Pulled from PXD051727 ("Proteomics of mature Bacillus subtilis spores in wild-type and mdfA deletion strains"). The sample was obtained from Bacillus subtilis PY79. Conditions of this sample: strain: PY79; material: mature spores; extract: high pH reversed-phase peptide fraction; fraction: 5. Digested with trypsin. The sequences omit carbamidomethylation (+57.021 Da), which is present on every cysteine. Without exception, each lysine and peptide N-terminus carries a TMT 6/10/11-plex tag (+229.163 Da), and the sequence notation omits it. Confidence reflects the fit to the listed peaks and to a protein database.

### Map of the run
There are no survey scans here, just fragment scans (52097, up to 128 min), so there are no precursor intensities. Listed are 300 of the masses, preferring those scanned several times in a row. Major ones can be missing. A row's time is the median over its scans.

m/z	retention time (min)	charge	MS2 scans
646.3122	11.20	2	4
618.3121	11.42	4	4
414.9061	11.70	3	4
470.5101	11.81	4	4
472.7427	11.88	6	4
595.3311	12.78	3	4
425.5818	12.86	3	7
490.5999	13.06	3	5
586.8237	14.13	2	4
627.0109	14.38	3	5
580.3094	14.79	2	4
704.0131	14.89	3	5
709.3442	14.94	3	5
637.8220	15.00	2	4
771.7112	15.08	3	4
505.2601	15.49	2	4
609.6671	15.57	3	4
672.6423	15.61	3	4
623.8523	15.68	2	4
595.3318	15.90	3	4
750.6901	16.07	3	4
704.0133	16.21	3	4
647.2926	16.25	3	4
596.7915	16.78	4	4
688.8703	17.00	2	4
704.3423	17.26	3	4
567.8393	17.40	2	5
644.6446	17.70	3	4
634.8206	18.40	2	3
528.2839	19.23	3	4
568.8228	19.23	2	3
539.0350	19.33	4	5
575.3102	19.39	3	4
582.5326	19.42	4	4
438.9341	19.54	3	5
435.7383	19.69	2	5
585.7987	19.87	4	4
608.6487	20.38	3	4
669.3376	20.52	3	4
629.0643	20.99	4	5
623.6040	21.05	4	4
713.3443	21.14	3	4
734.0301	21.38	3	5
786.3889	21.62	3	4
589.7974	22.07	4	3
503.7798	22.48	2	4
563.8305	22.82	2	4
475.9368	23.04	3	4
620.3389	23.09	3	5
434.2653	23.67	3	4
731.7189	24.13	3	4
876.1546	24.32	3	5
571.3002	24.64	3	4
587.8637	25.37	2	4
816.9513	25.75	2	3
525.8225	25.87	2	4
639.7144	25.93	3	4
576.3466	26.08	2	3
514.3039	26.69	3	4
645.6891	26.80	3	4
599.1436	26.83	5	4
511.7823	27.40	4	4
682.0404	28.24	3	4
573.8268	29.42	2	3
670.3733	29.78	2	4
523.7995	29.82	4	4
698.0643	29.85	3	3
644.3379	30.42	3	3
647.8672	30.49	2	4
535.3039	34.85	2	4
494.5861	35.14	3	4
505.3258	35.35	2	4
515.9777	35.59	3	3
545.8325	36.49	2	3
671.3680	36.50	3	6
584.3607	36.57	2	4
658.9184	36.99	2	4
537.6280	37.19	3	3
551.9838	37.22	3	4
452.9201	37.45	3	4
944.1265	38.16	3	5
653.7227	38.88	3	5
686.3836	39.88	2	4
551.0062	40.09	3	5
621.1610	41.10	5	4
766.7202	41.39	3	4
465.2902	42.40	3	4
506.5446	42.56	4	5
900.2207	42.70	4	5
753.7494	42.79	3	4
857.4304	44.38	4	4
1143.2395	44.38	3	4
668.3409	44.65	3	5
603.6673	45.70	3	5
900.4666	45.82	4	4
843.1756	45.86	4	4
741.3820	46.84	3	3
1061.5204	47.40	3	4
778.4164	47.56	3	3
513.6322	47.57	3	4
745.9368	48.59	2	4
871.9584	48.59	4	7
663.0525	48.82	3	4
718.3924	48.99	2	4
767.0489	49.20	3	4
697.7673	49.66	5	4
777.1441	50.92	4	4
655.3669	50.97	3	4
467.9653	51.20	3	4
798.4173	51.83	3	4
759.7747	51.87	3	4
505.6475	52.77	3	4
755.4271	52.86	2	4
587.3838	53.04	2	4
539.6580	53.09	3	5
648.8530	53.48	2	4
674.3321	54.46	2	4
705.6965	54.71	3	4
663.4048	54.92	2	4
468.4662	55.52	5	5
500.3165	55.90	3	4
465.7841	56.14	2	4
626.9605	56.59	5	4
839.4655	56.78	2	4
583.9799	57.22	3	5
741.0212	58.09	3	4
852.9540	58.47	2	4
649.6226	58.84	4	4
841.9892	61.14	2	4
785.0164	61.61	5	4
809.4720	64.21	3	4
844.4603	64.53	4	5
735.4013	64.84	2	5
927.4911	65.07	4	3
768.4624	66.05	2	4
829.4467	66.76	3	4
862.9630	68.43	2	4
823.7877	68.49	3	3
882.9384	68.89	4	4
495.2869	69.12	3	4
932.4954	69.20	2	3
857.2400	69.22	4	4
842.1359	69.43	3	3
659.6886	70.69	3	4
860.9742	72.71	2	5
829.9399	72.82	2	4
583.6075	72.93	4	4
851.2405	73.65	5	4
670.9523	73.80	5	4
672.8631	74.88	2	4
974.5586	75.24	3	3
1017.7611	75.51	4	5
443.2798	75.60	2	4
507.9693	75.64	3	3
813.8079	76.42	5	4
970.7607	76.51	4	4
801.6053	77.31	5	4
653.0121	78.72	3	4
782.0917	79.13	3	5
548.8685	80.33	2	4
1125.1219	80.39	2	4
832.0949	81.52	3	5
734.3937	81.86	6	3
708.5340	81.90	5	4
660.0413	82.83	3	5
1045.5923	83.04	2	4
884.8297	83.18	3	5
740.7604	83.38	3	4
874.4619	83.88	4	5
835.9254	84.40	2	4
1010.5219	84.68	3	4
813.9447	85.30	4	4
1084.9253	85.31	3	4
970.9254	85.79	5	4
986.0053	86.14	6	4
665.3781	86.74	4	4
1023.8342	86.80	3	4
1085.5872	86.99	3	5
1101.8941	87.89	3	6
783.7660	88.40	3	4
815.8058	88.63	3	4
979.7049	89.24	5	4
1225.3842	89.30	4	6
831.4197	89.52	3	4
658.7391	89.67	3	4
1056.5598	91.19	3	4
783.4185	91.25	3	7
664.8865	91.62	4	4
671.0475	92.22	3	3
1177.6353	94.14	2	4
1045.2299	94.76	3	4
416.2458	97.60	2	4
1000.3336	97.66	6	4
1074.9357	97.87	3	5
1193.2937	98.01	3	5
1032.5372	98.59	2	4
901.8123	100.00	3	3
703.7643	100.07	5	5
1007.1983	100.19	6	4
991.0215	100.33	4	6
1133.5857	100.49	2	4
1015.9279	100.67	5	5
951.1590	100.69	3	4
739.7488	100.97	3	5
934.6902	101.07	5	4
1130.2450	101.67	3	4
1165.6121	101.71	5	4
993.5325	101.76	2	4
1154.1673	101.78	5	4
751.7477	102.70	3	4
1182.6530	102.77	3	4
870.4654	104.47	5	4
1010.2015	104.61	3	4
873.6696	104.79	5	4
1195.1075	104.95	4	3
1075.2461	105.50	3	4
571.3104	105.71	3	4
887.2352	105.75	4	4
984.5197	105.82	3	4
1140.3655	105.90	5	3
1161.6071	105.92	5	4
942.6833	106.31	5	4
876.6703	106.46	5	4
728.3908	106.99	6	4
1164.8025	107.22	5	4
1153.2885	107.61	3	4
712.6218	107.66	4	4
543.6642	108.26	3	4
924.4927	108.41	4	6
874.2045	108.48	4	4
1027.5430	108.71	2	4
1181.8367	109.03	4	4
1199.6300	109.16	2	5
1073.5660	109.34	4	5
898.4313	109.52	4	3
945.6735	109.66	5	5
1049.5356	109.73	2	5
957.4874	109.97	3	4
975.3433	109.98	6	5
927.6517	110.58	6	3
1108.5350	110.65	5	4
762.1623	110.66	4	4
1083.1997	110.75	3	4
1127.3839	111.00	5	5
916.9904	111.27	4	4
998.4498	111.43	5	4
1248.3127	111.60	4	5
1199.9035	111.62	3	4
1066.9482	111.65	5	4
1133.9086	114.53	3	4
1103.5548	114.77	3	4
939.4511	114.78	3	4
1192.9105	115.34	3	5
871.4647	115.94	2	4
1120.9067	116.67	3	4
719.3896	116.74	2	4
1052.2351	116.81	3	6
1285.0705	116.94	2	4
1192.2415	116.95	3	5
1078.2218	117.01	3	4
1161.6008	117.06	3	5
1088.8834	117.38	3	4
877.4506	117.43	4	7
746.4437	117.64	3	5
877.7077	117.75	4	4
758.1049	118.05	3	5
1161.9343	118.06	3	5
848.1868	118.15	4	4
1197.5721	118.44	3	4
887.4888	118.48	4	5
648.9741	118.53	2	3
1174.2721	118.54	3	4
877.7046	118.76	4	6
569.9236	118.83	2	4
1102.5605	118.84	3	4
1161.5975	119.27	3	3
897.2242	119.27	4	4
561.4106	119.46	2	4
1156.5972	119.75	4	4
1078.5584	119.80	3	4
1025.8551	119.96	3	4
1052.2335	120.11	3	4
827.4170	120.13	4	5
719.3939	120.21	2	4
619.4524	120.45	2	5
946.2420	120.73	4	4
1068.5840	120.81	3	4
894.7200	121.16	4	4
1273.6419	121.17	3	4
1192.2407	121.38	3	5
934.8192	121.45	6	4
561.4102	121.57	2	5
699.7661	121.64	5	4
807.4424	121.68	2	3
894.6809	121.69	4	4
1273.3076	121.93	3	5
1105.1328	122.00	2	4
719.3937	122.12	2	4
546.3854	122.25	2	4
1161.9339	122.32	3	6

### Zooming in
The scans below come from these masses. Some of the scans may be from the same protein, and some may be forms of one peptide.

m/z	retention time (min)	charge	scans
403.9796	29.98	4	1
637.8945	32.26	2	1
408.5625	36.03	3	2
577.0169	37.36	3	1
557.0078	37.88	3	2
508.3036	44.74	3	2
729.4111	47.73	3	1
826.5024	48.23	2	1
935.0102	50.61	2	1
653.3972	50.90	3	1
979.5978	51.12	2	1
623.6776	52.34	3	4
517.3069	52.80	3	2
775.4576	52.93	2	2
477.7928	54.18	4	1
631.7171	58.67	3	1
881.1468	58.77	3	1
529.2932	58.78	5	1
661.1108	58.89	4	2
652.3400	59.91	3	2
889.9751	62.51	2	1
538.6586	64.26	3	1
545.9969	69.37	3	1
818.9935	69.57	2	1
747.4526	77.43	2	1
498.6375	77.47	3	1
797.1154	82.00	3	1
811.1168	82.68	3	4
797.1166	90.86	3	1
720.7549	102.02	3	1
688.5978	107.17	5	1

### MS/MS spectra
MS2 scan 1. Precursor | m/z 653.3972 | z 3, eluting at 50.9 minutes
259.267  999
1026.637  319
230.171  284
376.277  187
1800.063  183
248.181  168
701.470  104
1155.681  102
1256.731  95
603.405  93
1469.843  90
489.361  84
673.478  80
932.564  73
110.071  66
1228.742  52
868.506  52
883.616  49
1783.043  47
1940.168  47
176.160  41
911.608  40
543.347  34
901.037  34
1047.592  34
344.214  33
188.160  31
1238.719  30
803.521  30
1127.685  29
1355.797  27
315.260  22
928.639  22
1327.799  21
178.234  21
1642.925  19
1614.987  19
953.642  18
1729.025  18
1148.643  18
Explained peaks: y1 at 376.277 | y2 at 489.361 | y3 at 603.405 | y5 at 803.521 | y6 at 932.564 | y7 at 1047.592 | y10 at 1614.987 | b1 at 344.214 | b2 at 701.470 | b4 at 911.608 | b5 at 1026.637 | b6 at 1155.681 | b7 at 1256.731 | b8 at 1355.797 | b9 at 1469.843 | b7-H2O at 1238.719 | a2 at 673.478 | a4 at 883.616 | a6 at 1127.685 | a7 at 1228.742 | a8 at 1327.799 | tag ion at 230.171
Assignment: NKPLDETVNLK
Reliability: probable, 90%

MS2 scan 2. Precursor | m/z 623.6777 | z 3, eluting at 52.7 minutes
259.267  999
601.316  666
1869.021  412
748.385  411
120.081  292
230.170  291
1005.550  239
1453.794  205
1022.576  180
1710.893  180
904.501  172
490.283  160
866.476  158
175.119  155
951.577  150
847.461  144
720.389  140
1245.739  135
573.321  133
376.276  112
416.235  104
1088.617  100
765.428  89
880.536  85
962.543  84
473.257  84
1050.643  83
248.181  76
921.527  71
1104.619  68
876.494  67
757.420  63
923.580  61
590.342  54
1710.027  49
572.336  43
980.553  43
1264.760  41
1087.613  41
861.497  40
Explained peaks: y1 at 175.119 | y7 at 765.428 | y8 at 866.476 | b3 at 572.336 | b5 at 757.420 | b6 at 904.501 | b8 at 1104.619 | b10-NH3²⁺ at 601.316 | a6 at 876.494 | parent at 1869.021 | F immonium at 120.081 | tag ion at 230.170
Assignment: RADGQFVTGGSILYR
Reliability: probable, 90%

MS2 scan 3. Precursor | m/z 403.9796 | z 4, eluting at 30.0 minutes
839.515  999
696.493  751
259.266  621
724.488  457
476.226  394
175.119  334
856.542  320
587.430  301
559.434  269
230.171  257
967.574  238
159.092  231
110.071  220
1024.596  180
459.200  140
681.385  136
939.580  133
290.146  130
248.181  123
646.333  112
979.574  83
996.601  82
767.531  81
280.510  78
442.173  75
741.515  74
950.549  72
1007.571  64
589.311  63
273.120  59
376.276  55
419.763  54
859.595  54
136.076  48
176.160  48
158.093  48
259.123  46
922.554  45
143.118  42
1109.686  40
Explained peaks: y1 at 175.119 | y2 at 290.146 | y3 at 476.226 | y4 at 589.311 | y5 at 646.333 | b1 at 587.430 | b2 at 724.488 | b3 at 839.515 | b3³⁺ at 280.510 | b4 at 967.574 | b5 at 1024.596 | y1-NH3 at 158.093 | y2-NH3 at 273.120 | y3-NH3 at 459.200 | b4-NH3 at 950.549 | b5-NH3 at 1007.571 | a1 at 559.434 | a2 at 696.493 | a4 at 939.580 | a5 at 996.601 | H immonium at 110.071 | W immonium at 159.092 | tag ion at 230.171
Assignment: KHDQGLWDR
Reliability: confident, 99%

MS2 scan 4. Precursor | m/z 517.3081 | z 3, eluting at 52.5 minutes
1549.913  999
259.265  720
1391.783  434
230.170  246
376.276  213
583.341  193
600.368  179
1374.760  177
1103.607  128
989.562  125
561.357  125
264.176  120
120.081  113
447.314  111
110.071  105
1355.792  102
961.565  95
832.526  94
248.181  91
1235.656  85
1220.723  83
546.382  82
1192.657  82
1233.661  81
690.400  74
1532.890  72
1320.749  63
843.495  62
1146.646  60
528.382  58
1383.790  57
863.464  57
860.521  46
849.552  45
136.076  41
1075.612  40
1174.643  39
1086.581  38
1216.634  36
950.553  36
Explained peaks: y1 at 376.276 | y2 at 447.314 | y3 at 561.357 | y4 at 690.400 | y6 at 950.553 | b3 at 600.368 | b5 at 860.521 | b6 at 989.562 | b7 at 1103.607 | b8 at 1174.643 | b3-NH3 at 583.341 | b5-NH3 at 843.495 | b7-NH3 at 1086.581 | a5 at 832.526 | a6 at 961.565 | a7 at 1075.612 | a8 at 1146.646 | parent at 1549.913 | F immonium at 120.081 | tag ion at 230.170
Assignment: VRDLFENAK
Reliability: confident, 99%

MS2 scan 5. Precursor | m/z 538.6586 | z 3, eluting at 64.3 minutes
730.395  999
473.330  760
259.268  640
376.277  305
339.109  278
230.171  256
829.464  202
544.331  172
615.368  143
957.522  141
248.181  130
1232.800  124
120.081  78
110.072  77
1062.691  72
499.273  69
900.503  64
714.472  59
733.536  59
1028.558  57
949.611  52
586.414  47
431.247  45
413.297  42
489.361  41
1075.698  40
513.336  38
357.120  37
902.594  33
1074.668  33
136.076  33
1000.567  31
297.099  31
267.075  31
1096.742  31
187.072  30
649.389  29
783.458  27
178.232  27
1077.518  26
Explained peaks: y1 at 376.277 | y2 at 473.330 | y3 at 586.414 | y5 at 714.472 | y12²⁺ at 649.389 | b3 at 431.247 | b4 at 544.331 | b5 at 615.368 | b6 at 730.395 | b7 at 829.464 | b8 at 900.503 | b9 at 957.522 | b10 at 1028.558 | a10 at 1000.567 | internal AD at 187.072 | tag ion at 230.171
Assignment: SGGLADVAGALPK
Reliability: confident, 99%

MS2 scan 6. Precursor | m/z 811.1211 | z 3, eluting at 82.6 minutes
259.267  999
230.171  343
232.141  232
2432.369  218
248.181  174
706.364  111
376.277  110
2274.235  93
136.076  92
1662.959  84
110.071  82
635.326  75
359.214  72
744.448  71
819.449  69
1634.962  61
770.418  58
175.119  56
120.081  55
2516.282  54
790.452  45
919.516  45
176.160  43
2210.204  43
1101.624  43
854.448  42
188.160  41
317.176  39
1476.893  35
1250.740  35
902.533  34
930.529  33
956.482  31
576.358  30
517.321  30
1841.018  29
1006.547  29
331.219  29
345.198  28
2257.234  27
Explained peaks: y1 at 175.119 | y2 at 232.141 | y8 at 770.418 | y10 at 956.482 | b1 at 359.214 | b3 at 635.326 | b4 at 706.364 | b5 at 819.449 | a1 at 331.219 | F immonium at 120.081 | tag ion at 230.171
Assignment: EFEAIVSLKGEPLGVGN(deam)GR
Reliability: probable, 90%

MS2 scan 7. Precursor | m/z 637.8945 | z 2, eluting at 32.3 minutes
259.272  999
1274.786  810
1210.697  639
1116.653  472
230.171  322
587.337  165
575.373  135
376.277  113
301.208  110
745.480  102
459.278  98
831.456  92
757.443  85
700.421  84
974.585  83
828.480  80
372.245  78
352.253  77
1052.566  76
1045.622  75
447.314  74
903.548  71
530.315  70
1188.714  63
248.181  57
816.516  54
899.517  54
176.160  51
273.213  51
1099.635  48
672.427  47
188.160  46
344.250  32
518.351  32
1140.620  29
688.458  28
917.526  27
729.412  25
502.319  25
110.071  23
Explained peaks: y1 at 376.277 | y2 at 447.314 | y3 at 518.351 | y4 at 575.373 | y5 at 688.458 | y6 at 745.480 | y7 at 816.516 | y8 at 903.548 | y9 at 974.585 | b1 at 301.208 | b2 at 372.245 | b3 at 459.278 | b4 at 530.315 | b5 at 587.337 | b6 at 700.421 | b7 at 757.443 | b8 at 828.480 | b9 at 899.517 | a1 at 273.213 | a2 at 344.250 | a4 at 502.319 | a6 at 672.427 | parent at 1274.786 | tag ion at 230.171
Assignment: AASAGIGAAK
Reliability: confident, 99%

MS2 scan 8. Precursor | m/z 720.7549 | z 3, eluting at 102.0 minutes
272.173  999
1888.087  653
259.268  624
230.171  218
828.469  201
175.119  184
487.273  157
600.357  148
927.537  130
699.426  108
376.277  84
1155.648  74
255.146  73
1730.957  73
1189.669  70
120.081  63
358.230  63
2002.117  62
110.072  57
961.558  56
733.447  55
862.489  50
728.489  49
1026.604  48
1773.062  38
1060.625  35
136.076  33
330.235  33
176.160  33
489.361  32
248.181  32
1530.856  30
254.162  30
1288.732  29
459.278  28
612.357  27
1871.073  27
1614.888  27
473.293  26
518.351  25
Explained peaks: y1 at 175.119 | y2 at 272.173 | b1 at 358.230 | b2 at 487.273 | b3 at 600.357 | b4 at 699.426 | b5 at 828.469 | b6 at 927.537 | b7 at 1026.604 | b8 at 1155.648 | b11 at 1773.062 | b12 at 1888.087 | y2-H2O at 254.162 | y2-NH3 at 255.146 | b12-NH3 at 1871.073 | a1 at 330.235 | a2 at 459.278 | internal KD at 473.293 | internal FLKD at 733.447 | F immonium at 120.081 | tag ion at 230.171
Assignment: QELVEVVEFLKDPR as its M+1 isotope
Reliability: confident, 99%

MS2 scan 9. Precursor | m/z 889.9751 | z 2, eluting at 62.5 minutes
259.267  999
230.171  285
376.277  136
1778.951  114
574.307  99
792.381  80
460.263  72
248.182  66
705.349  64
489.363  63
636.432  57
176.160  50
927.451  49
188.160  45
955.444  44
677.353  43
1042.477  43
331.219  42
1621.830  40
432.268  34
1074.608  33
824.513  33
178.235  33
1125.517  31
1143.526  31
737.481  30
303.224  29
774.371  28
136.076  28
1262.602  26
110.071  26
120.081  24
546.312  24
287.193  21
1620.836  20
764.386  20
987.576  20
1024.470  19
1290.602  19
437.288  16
Explained peaks: y1 at 376.277 | y2 at 489.363 | y3 at 636.432 | y4 at 737.481 | y5 at 824.513 | y6 at 987.576 | y7 at 1074.608 | b1 at 331.219 | b2 at 460.263 | b3 at 574.307 | b4 at 705.349 | b5 at 792.381 | b6 at 955.444 | b7 at 1042.477 | b8 at 1143.526 | b9 at 1290.602 | b5-H2O at 774.371 | b7-H2O at 1024.470 | b8-H2O at 1125.517 | a1 at 303.224 | a2 at 432.268 | a3 at 546.312 | a4 at 677.353 | a5 at 764.386 | a6 at 927.451 | a9 at 1262.602 | parent at 1778.951 | F immonium at 120.081 | Y immonium at 136.076 | tag ion at 230.171
Assignment: TENMSYSTFIK
Reliability: confident, 99%

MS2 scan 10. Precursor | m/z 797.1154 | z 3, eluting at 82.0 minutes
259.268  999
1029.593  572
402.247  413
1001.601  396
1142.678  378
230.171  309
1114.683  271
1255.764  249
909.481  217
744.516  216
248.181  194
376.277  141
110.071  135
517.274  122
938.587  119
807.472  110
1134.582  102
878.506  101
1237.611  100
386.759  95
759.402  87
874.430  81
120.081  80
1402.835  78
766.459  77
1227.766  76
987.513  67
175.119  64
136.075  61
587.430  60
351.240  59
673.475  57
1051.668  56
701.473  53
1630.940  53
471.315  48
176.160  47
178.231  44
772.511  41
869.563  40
Explained peaks: y1 at 175.119 | y4 at 402.247 | y5 at 517.274 | y7 at 759.402 | y8 at 874.430 | y9 at 987.513 | y10 at 1134.582 | b1 at 587.430 | b2 at 701.473 | b2²⁺ at 351.240 | b3 at 772.511 | b3²⁺ at 386.759 | b4 at 869.563 | b5 at 1029.593 | b6 at 1142.678 | b7 at 1255.764 | b8 at 1402.835 | b10 at 1630.940 | a2 at 673.475 | a3 at 744.516 | a5 at 1001.601 | a6 at 1114.683 | a7 at 1227.766 | F immonium at 120.081 | tag ion at 230.171
Assignment: KNAPCLIFIDEIDAVGR
Reliability: confident, 99%

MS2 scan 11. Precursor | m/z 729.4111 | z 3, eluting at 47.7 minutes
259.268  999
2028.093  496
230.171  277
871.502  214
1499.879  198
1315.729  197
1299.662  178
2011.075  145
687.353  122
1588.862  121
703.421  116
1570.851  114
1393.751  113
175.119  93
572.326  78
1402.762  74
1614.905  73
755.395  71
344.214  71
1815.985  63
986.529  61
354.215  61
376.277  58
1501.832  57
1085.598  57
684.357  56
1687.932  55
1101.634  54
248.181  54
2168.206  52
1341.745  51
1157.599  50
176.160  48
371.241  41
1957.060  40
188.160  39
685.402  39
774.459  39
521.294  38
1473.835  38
Explained peaks: y1 at 175.119 | y3 at 371.241 | y6 at 685.402 | y8 at 871.502 | y9 at 986.529 | y10 at 1085.598 | y12 at 1499.879 | y13 at 1614.905 | b1 at 344.214 | b3 at 572.326 | b4 at 687.353 | b6 at 1101.634 | b8 at 1315.729 | b9 at 1402.762 | b10 at 1501.832 | b11 at 1588.862 | b12 at 1687.932 | b13 at 1815.985 | y3-NH3 at 354.215 | b11-H2O at 1570.851 | a10 at 1473.835 | tag ion at 230.171
Assignment: NLDDGKVDSVSVQPVR
Reliability: confident, 99%

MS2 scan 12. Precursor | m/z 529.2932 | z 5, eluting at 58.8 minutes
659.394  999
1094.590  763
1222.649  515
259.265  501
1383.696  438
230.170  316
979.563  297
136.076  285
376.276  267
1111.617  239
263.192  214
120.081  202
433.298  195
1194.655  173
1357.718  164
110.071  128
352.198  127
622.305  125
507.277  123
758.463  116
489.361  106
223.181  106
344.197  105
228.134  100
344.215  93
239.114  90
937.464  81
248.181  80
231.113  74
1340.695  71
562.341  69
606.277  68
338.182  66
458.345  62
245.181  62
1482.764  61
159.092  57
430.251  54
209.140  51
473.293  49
Explained peaks: y1 at 376.276 | y2 at 433.298 | y3 at 562.341 | y4 at 659.394 | y5 at 758.463 | b1 at 344.215 | b2 at 507.277 | b3 at 622.305 | b4 at 979.563 | b5 at 1094.590 | b6 at 1222.649 | a6 at 1194.655 | internal TH at 239.114 | internal THV at 338.182 | internal LTH at 352.198 | internal DK at 473.293 | H immonium at 110.071 | F immonium at 120.081 | Y immonium at 136.076 | tag ion at 230.170
Assignment: NYDKDQYFLTHVPEGK as its M+1 isotope
Reliability: confident, 99%

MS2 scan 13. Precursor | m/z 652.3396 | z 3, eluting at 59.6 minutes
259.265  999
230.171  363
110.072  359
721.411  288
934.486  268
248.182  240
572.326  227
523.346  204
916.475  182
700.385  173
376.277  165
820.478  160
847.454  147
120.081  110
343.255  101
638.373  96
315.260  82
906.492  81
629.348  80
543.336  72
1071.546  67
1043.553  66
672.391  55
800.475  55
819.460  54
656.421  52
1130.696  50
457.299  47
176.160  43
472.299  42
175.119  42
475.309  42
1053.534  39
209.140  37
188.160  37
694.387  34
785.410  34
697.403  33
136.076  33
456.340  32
Explained peaks: y1 at 376.277 | y2 at 523.346 | y3 at 638.373 | y4 at 785.410 | b1 at 343.255 | b2 at 457.299 | b3 at 572.326 | b4 at 629.348 | b5 at 700.385 | b6 at 847.454 | b7 at 934.486 | b8 at 1071.546 | y4-CH4SO at 721.411 | y5-CH4SO at 820.478 | b7-H2O at 916.475 | b8-H2O at 1053.534 | a1 at 315.260 | a5 at 672.391 | a6 at 819.460 | a7 at 906.492 | a8 at 1043.553 | H immonium at 110.072 | F immonium at 120.081 | tag ion at 230.171
Assignment: INDGAFSHVM(ox)DFK
Reliability: confident, 99%

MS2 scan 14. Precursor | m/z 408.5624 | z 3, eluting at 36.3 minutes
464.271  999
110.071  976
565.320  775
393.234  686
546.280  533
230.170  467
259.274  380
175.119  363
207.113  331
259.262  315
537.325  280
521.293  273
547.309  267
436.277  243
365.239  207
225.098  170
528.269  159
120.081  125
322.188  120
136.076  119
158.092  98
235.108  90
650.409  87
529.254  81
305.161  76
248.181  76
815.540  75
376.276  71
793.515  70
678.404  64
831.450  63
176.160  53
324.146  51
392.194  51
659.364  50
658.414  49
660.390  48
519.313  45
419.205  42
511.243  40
Explained peaks: y1 at 175.119 | y2 at 322.188 | y4 at 546.280 | y5 at 659.364 | y7 at 831.450 | b1 at 393.234 | b2 at 464.271 | b3 at 565.320 | b4 at 678.404 | y1-NH3 at 158.092 | y2-NH3 at 305.161 | y3-NH3 at 392.194 | y4-H2O at 528.269 | y4-NH3 at 529.254 | b3-H2O at 547.309 | b4-H2O at 660.390 | a1 at 365.239 | a2 at 436.277 | a3 at 537.325 | a4 at 650.409 | internal SF-CO at 207.113 | internal HS at 225.098 | internal SF at 235.108 | H immonium at 110.071 | F immonium at 120.081 | Y immonium at 136.076 | tag ion at 230.170
Assignment: YATIHSFR
Reliability: confident, 99%

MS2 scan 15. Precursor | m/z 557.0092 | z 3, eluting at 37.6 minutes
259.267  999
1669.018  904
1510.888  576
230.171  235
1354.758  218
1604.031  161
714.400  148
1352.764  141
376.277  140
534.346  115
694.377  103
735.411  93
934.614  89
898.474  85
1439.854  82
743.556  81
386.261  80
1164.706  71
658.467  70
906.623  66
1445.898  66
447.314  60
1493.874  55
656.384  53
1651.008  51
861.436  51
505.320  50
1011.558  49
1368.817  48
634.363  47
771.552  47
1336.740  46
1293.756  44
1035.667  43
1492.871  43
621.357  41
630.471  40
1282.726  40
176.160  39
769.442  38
Explained peaks: y1 at 376.277 | y2 at 505.320 | y3 at 634.363 | y4 at 735.411 | y5 at 898.474 | y6 at 1011.558 | y7 at 1368.817 | b2 at 658.467 | b3 at 771.552 | b4 at 934.614 | b5 at 1035.667 | b6 at 1164.706 | b7 at 1293.756 | a2 at 630.471 | a3 at 743.556 | a4 at 906.623 | parent at 1669.018 | tag ion at 230.171
Assignment: AKLYTEEK
Reliability: confident, 99%
Probable co-eluting peptide: GVPSSGM(ox)ICSAK [z=3] - b2 at 386.261 | y2 at 447.314 | y3 at 534.346 | y4 at 694.377 | b6 at 714.400 | b7 at 861.436

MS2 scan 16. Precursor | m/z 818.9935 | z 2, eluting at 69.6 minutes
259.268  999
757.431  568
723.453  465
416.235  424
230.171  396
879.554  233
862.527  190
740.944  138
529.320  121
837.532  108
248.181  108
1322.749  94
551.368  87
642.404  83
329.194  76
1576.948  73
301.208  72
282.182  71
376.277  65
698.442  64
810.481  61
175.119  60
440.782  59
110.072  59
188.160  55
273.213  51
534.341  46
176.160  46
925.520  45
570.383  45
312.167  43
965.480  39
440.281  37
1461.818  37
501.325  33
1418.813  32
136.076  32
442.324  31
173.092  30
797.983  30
Explained peaks: y1 at 175.119 | y3 at 329.194 | y8 at 879.554 | y8²⁺ at 440.281 | b1 at 301.208 | b2 at 416.235 | b3 at 529.320 | b4 at 642.404 | b5 at 757.431 | b7 at 925.520 | y3-NH3 at 312.167 | y8-NH3 at 862.527 | a1 at 273.213 | a3 at 501.325 | internal PAL at 282.182 | internal PALLR at 551.368 | tag ion at 230.171 | y8²⁺ 13C at 440.782
Assignment: ADILDPALLRPGR as its M+1 isotope
Reliability: confident, 99%

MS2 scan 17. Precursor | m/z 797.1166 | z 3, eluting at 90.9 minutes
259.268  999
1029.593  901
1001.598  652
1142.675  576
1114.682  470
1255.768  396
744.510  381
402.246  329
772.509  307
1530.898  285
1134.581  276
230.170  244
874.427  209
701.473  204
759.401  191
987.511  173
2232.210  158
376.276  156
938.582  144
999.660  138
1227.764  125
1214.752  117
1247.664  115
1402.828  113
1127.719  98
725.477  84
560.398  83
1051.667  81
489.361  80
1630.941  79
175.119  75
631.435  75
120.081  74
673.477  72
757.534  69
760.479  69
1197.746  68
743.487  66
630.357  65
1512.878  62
Same precursor as scan 10, but 9 min later. The peaks in common include that scan's b8, b10, y1, y4, y7, y8, y9 and y10.
Explained peaks: y1 at 175.119 | y4 at 402.246 | y6 at 630.357 | y7 at 759.401 | y8 at 874.427 | y9 at 987.511 | y10 at 1134.581 | y11 at 1247.664 | b2 at 701.473 | b3 at 772.509 | b5 at 1029.593 | b6 at 1142.675 | b7 at 1255.768 | b8 at 1402.828 | b10 at 1630.941 | a2 at 673.477 | a3 at 744.510 | a5 at 1001.598 | a6 at 1114.682 | a7 at 1227.764 | F immonium at 120.081 | tag ion at 230.170
Assignment: KNAPCLIFIDEIDAVGR
Reliability: confident, 99%
Probable co-eluting peptide: KIGIEQSLSDVEAALK [z=3] - y1 at 376.276 | y2 at 489.361 | y3 at 560.398 | y4 at 631.435 | b3 at 757.534 | y5 at 760.479 | b5 at 999.660 | b6 at 1127.719 | b7 at 1214.752

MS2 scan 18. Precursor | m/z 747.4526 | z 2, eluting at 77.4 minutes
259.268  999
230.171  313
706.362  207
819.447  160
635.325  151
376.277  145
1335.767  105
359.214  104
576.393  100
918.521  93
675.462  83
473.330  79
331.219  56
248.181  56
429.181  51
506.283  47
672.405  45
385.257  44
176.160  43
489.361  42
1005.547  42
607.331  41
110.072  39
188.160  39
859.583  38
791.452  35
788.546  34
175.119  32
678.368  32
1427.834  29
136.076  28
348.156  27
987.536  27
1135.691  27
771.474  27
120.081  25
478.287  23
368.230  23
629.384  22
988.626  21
Compared with scan 6, the neutral mass is about 937.45 Da lighter. Shared peaks include that scan's b1, b3, b4 and b5.
Explained peaks: y1 at 376.277 | y2 at 489.361 | y3 at 576.393 | y4 at 675.462 | y5 at 788.546 | y6 at 859.583 | y7 at 988.626 | y8 at 1135.691 | b1 at 359.214 | b2 at 506.283 | b3 at 635.325 | b4 at 706.362 | b5 at 819.447 | b6 at 918.521 | b7 at 1005.547 | b7-H2O at 987.536 | a1 at 331.219 | a2 at 478.287 | a3 at 607.331 | a4 at 678.368 | a5 at 791.452 | internal FEA at 348.156 | F immonium at 120.081 | tag ion at 230.171
Assignment: EFEAIVSLK
Reliability: confident, 99%

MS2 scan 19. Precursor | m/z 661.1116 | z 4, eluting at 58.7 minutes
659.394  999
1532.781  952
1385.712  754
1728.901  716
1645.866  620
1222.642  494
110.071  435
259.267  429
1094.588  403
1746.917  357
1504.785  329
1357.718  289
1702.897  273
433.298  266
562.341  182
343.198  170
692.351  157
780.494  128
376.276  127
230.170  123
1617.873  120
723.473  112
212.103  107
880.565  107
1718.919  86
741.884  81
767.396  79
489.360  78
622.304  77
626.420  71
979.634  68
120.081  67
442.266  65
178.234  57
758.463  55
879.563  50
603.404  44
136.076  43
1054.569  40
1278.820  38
Explained peaks: y1 at 376.276 | y2 at 433.298 | y3 at 562.341 | y4 at 659.394 | y5 at 758.463 | b3 at 622.304 | b5 at 1094.588 | b6 at 1222.642 | b7 at 1385.712 | b8 at 1532.781 | b9 at 1645.866 | b10 at 1746.917 | b10-H2O at 1728.901 | a7 at 1357.718 | a8 at 1504.785 | a9 at 1617.873 | a10 at 1718.919 | H immonium at 110.071 | F immonium at 120.081 | Y immonium at 136.076 | tag ion at 230.170
Assignment: NYDKDQYFLTHVPEGK
Reliability: confident, 99%

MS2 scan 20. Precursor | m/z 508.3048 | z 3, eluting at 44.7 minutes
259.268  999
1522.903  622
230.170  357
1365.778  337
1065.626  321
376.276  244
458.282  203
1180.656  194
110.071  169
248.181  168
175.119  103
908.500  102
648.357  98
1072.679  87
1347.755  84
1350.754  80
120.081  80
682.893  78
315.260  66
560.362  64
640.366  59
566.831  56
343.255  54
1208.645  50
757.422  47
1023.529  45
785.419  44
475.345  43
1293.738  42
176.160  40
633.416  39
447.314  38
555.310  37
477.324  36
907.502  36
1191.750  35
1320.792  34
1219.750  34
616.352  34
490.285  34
Explained peaks: y1 at 175.119 | y7 at 1065.626 | y8 at 1180.656 | b1 at 343.255 | b2 at 458.282 | b4 at 616.352 | b6 at 1072.679 | b7 at 1219.750 | a1 at 315.260 | a7 at 1191.750 | parent at 1522.903 | F immonium at 120.081 | tag ion at 230.170
Assignment: IDGTVKFER
Reliability: confident, 99%

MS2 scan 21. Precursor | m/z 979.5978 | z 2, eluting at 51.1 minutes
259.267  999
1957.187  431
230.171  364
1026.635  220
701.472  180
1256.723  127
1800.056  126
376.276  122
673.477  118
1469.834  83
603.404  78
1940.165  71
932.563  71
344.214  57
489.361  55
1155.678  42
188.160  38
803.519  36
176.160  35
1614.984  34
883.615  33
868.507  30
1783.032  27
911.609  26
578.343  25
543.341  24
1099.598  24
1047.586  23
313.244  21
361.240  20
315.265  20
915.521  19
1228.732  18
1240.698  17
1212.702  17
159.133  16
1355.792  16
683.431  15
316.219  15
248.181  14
Same neutral mass as scan 1, in a different charge state and at about the same time. Recurring here: that scan's b9, y1, y2, y3, y5, y6, y7 and y10.
Explained peaks: y1 at 376.276 | y2 at 489.361 | y3 at 603.404 | y5 at 803.519 | y6 at 932.563 | y7 at 1047.586 | y10 at 1614.984 | b1 at 344.214 | b2 at 701.472 | b4 at 911.609 | b5 at 1026.635 | b6 at 1155.678 | b6²⁺ at 578.343 | b7 at 1256.723 | b8 at 1355.792 | b9 at 1469.834 | y9-NH3 at 1240.698 | a1 at 316.219 | a2 at 673.477 | a4 at 883.615 | a7 at 1228.732 | internal KPLD at 683.431 | tag ion at 230.171
Assignment: NKPLDETVNLK
Reliability: confident, 99%

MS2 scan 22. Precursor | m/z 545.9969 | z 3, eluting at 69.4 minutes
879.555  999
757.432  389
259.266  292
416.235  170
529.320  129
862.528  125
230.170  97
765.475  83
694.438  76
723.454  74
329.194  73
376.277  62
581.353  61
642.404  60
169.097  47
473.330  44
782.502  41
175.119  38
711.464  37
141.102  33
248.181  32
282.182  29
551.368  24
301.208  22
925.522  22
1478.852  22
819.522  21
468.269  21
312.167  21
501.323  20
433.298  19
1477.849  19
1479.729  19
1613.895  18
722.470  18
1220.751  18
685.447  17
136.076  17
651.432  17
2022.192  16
Explained peaks: y1 at 175.119 | y3 at 329.194 | y6 at 711.464 | y7 at 782.502 | y8 at 879.555 | y11 at 1220.751 | b1 at 301.208 | b2 at 416.235 | b3 at 529.320 | b4 at 642.404 | b5 at 757.432 | b7 at 925.522 | y3-NH3 at 312.167 | y4-NH3 at 468.269 | y5-NH3 at 581.353 | y6-NH3 at 694.438 | y7-NH3 at 765.475 | y8-NH3 at 862.528 | a3 at 501.323 | internal PA-CO at 141.102 | internal PA at 169.097 | internal PAL at 282.182 | internal PALLR at 551.368 | tag ion at 230.170
Assignment: ADILDPALLRPGR
Reliability: confident, 99%

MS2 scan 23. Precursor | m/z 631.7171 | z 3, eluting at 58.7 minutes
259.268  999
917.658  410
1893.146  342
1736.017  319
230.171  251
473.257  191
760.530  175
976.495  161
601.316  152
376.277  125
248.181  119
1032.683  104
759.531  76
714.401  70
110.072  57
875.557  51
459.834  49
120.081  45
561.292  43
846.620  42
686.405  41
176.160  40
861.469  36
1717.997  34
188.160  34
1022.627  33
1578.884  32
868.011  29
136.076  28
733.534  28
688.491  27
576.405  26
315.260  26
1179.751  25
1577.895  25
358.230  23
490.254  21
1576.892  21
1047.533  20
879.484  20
Explained peaks: y1 at 376.277 | y2 at 733.534 | y3 at 846.620 | y4 at 917.658 | y5 at 1032.683 | y6 at 1179.751 | b2 at 358.230 | b3 at 473.257 | b4 at 601.316 | b5 at 714.401 | b6 at 861.469 | b7 at 976.495 | b8 at 1047.533 | a5 at 686.405 | parent at 1893.146 | F immonium at 120.081 | tag ion at 230.171
Assignment: GADQIFN(deam)ALKK
Reliability: confident, 99%

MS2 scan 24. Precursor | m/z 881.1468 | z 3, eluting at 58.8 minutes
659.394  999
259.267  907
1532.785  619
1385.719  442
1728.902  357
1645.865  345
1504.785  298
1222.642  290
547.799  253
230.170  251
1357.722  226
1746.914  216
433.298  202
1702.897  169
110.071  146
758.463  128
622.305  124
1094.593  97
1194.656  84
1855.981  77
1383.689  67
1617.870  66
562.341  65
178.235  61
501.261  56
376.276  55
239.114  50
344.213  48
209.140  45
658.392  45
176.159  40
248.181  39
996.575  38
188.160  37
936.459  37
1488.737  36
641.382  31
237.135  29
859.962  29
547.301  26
The same neutral mass as scan 19, at another charge and at about the same time. Shared peaks include that scan's b8, b9, b10, y1, y2, y3, y4 and y5.
Explained peaks: y1 at 376.276 | y2 at 433.298 | y3 at 562.341 | y4 at 659.394 | y5 at 758.463 | y7 at 996.575 | b1 at 344.213 | b3 at 622.305 | b5 at 1094.593 | b5²⁺ at 547.799 | b6 at 1222.642 | b7 at 1385.719 | b8 at 1532.785 | b9 at 1645.865 | b10 at 1746.914 | y4-H2O at 641.382 | b10-H2O at 1728.902 | a6 at 1194.656 | a7 at 1357.722 | a8 at 1504.785 | a9 at 1617.870 | internal HV-CO at 209.140 | internal HV at 237.135 | internal TH at 239.114 | H immonium at 110.071 | tag ion at 230.170
Assignment: NYDKDQYFLTHVPEGK
Reliability: confident, 99%

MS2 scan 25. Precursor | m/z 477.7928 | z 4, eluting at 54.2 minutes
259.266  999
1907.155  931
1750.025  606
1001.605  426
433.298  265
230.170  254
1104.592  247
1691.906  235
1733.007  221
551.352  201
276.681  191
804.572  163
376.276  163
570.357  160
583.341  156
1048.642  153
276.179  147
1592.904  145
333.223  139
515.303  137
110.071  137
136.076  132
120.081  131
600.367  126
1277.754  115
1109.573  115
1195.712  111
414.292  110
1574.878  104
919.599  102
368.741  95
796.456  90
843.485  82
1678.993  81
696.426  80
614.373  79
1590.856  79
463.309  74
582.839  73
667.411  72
Compared with scan 4, the neutral mass is about 358.24 Da heavier. Recurring here: that scan's b3 and y1. Shifted by that mass: scan 4's y3 to 919.599 (y4 here), y4 to 1048.642 (y5 here).
Explained peaks: y1 at 376.276 | y3 at 804.572 | y4 at 919.599 | y5 at 1048.642 | y6 at 1195.712 | b3 at 600.367 | b7 at 1104.592 | b3-NH3 at 583.341 | b4-NH3 at 696.426 | F immonium at 120.081 | tag ion at 230.170
Assignment: VRDLFEN(deam)AKK
Reliability: confident, 99%

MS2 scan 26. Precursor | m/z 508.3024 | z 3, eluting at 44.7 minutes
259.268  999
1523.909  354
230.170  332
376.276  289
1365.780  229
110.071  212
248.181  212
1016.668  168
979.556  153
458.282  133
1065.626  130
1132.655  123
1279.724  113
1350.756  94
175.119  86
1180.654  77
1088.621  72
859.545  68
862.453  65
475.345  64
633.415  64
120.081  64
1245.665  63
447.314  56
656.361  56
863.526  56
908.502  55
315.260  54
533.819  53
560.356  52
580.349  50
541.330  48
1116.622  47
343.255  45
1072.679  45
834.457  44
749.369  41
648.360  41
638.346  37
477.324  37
The same precursor as scan 20 and at about the same time. Recurring here: that scan's b1, b2, b6, y1, y7 and y8.
Explained peaks: y1 at 175.119 | y7 at 1065.626 | y8 at 1180.654 | b1 at 343.255 | b2 at 458.282 | b6 at 1072.679 | a1 at 315.260 | F immonium at 120.081 | tag ion at 230.170
Assignment: IDGTVKFER
Reliability: probable, 90%

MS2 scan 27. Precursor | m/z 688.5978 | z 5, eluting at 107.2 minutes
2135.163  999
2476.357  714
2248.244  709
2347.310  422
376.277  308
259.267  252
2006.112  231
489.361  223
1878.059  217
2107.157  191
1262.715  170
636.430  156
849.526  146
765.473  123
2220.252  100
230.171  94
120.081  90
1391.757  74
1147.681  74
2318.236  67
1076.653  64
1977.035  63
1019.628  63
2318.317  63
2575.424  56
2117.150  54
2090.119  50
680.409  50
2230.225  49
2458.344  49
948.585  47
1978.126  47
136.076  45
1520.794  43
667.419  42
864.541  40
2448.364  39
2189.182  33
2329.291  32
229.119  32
Explained peaks: y1 at 376.277 | y2 at 489.361 | y3 at 636.430 | y4 at 765.473 | y5 at 864.541 | b3 at 849.526 | b4 at 948.585 | b5 at 1019.628 | b6 at 1076.653 | b7 at 1147.681 | b8 at 1262.715 | b9 at 1391.757 | b10 at 1520.794 | b11 at 1878.059 | b12 at 2006.112 | b13 at 2135.163 | b14 at 2248.244 | b15 at 2347.310 | b16 at 2476.357 | b17 at 2575.424 | b13-H2O at 2117.150 | b14-H2O at 2230.225 | b15-H2O at 2329.291 | b16-H2O at 2458.344 | a12 at 1978.126 | a13 at 2107.157 | a14 at 2220.252 | a16 at 2448.364 | internal VE at 229.119 | F immonium at 120.081 | tag ion at 230.171
Assignment: FKDVAGADEEKQELVEVVEFLK
Reliability: confident, 99%

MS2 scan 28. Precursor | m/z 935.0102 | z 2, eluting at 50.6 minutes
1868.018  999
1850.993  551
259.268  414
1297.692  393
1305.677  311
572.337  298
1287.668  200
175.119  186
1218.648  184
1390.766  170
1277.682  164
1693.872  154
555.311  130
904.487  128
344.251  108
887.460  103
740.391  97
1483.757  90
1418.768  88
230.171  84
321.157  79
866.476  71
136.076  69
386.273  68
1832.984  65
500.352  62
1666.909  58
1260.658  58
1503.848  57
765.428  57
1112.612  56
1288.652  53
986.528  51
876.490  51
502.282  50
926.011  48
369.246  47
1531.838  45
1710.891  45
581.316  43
Same neutral mass as scan 2, at another charge, but 2 min earlier. The peaks in common include that scan's b3, b6, y1, y7 and y8.
Explained peaks: y1 at 175.119 | y7 at 765.428 | y8 at 866.476 | y10 at 1112.612 | y12 at 1297.692 | y14 at 1483.757 | b1 at 386.273 | b3 at 572.337 | b6 at 904.487 | b7²⁺ at 502.282 | b9²⁺ at 581.316 | b10 at 1218.648 | b11 at 1305.677 | b12 at 1418.768 | b13 at 1531.838 | y2-NH3 at 321.157 | b3-NH3 at 555.311 | b5-NH3 at 740.391 | b6-NH3 at 887.460 | b7-NH3 at 986.528 | b11-H2O at 1287.668 | b11-NH3 at 1288.652 | a6 at 876.490 | a11 at 1277.682 | a12 at 1390.766 | a13 at 1503.848 | parent-H2O²⁺ at 926.011 | Y immonium at 136.076 | tag ion at 230.171
Assignment: RADGQFVTGGSILYR
Reliability: confident, 99%

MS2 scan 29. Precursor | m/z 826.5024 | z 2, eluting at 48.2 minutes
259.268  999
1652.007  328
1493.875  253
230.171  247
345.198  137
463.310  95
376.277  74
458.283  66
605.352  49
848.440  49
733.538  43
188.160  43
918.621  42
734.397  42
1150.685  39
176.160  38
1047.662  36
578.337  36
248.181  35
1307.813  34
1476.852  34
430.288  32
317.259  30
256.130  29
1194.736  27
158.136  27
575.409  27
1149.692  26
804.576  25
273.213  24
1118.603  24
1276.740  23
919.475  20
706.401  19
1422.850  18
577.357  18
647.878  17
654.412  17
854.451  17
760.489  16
Compared with scan 25, the neutral mass is about 256.15 Da lighter. Recurring here: that scan's y1 and y3. Shifted by that mass: that scan's b7 to 848.440 (b5 here).
Explained peaks: y1 at 376.277 | y2 at 733.538 | y3 at 804.576 | y4 at 918.621 | y5 at 1047.662 | y6 at 1194.736 | y7 at 1307.813 | y7²⁺ at 654.412 | b1 at 345.198 | b2 at 458.283 | b3 at 605.352 | b4 at 734.397 | b5 at 848.440 | b6 at 919.475 | b7 at 1276.740 | a2 at 430.288 | a3 at 577.357 | a4 at 706.401 | parent at 1652.007 | tag ion at 230.171
Assignment: DLFENAKK
Reliability: confident, 99%

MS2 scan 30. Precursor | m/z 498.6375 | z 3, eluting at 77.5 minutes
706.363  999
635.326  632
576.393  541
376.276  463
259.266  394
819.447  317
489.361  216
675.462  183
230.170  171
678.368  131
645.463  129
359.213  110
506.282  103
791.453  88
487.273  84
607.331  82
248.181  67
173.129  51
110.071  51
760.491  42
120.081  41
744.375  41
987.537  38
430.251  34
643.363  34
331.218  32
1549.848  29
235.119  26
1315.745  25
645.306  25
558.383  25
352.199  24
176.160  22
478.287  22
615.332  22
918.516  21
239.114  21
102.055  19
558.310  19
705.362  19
Same neutral mass as scan 18, in a different charge state and at about the same time. Shared peaks include that scan's b3, b4, b5, b6, y1, y2, y3 and y4.
Explained peaks: y1 at 376.276 | y2 at 489.361 | y3 at 576.393 | y4 at 675.462 | b1 at 359.213 | b2 at 506.282 | b3 at 635.326 | b4 at 706.363 | b5 at 819.447 | b6 at 918.516 | y3-H2O at 558.383 | b7-H2O at 987.537 | a1 at 331.218 | a2 at 478.287 | a3 at 607.331 | a4 at 678.368 | a5 at 791.453 | E immonium at 102.055 | F immonium at 120.081 | tag ion at 230.170
Assignment: EFEAIVSLK
Reliability: confident, 99%

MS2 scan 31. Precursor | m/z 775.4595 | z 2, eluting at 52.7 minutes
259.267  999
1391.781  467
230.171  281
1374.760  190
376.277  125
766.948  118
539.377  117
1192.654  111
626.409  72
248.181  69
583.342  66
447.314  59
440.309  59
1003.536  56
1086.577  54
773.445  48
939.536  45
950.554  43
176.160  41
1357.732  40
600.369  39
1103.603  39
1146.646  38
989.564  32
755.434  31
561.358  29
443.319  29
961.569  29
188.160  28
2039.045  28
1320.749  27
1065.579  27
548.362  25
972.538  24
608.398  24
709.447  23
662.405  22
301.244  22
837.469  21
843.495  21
Same neutral mass as scan 4, in a different charge state and at about the same time. Shared peaks include that scan's b3, b6, b7, y1, y2, y3 and y6.
Explained peaks: y1 at 376.277 | y2 at 447.314 | y3 at 561.358 | y5 at 837.469 | y6 at 950.554 | y7 at 1065.579 | b3 at 600.369 | b6 at 989.564 | b7 at 1103.603 | b3-NH3 at 583.342 | b5-NH3 at 843.495 | b6-NH3 at 972.538 | b7-NH3 at 1086.577 | a1 at 301.244 | a6 at 961.569 | parent-NH3²⁺ at 766.948 | tag ion at 230.171
Assignment: VRDLFENAK
Reliability: confident, 99%

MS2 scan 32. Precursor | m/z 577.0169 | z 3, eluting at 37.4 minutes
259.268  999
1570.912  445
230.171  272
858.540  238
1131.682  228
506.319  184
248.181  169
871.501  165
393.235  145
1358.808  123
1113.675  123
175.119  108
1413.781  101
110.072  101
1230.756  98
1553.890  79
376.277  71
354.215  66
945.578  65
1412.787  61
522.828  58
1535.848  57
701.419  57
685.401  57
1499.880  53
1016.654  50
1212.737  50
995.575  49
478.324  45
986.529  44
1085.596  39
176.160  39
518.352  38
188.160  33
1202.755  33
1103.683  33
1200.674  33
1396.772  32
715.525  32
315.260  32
Compared with scan 11, the neutral mass is about 457.18 Da lighter. Recurring here: that scan's y1, y6, y8, y9 and y10. Moved by the same mass: that scan's b8 to 858.540 (b4 here), b9 to 945.578 (b5 here), b11 to 1131.682 (b7 here), b12 to 1230.756 (b8 here), b13 to 1358.808 (b9 here).
Explained peaks: y1 at 175.119 | y6 at 685.401 | y8 at 871.501 | y9 at 986.529 | y10 at 1085.596 | b4 at 858.540 | b5 at 945.578 | b6²⁺ at 522.828 | b7 at 1131.682 | b8 at 1230.756 | b9 at 1358.808 | y3-NH3 at 354.215 | b7-H2O at 1113.675 | b8-H2O at 1212.737 | a3 at 715.525 | a7 at 1103.683 | a8 at 1202.755 | tag ion at 230.171
Assignment: GKVDSVSVQPVR
Reliability: confident, 99%

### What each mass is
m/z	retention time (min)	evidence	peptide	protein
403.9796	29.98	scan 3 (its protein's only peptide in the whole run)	KHDQGLWDR	ywhD (rests on one peptide)
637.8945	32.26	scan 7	AASAGIGAAK	spo0M
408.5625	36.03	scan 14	YATIHSFR	spo0M
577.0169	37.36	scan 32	GKVDSVSVQPVR	ftsH
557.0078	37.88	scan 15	AKLYTEEK	ftsH
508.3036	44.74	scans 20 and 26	IDGTVKFER	rpmA
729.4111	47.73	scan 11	NLDDGKVDSVSVQPVR	ftsH
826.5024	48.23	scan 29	DLFENAKK	ftsH
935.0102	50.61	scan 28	RADGQFVTGGSILYR	rpmA
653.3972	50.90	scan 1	NKPLDETVNLK	ftsH
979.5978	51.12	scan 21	NKPLDETVNLK	ftsH
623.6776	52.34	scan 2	RADGQFVTGGSILYR	rpmA
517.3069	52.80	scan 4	VRDLFENAK	ftsH
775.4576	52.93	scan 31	VRDLFENAK	ftsH
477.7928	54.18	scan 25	VRDLFEN(deam)AKK	ftsH
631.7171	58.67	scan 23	GADQIFN(deam)ALKK	ftsH
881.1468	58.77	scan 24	NYDKDQYFLTHVPEGK	ftsH
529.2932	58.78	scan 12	NYDKDQYFLTHVPEGK as its M+1 isotope	ftsH
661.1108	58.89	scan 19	NYDKDQYFLTHVPEGK	ftsH
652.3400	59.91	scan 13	INDGAFSHVM(ox)DFK	rnc
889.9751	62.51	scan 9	TENMSYSTFIK	ftsH
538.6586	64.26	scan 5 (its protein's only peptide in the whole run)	SGGLADVAGALPK	glgA (rests on one peptide)
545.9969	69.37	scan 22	ADILDPALLRPGR	ftsH
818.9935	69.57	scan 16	ADILDPALLRPGR as its M+1 isotope	ftsH
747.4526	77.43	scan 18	EFEAIVSLK	rnc
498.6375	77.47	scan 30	EFEAIVSLK	rnc
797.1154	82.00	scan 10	KNAPCLIFIDEIDAVGR	ftsH
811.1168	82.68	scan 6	EFEAIVSLKGEPLGVGN(deam)GR	rnc
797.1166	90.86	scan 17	KNAPCLIFIDEIDAVGR	ftsH
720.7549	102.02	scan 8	QELVEVVEFLKDPR as its M+1 isotope	ftsH
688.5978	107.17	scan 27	FKDVAGADEEKQELVEVVEFLK	ftsH

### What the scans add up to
- Scans 1, 4, 8, 9, 10, 11, 12, 15, 16, 17, 19, 21, 22, 23, 24, 25, 27, 29, 31 and 32: 14 peptides of ATP-dependent zinc metalloprotease FtsH (ftsH, P37476). These scans cover residues 32-58, 69-95, 148-155, 160-184, 242-267, 309-321 and 346-356 of its 637 residues.
- Scans 2, 20, 26 and 28: 2 peptides of Large ribosomal subunit protein bL27 (rpmA, P05657). These scans cover residues 33-47 and 71-79 of its 94 residues.
- Scans 6, 13, 18 and 30: 3 peptides of Ribonuclease 3 (rnc, P51833). These scans cover residues 165-177 and 207-225 of its 249 residues.
- Scans 7 and 14: 2 peptides of Sporulation-control protein spo0M (spo0M, P71088). These scans cover residues 8-17 and 71-78 of its 258 residues.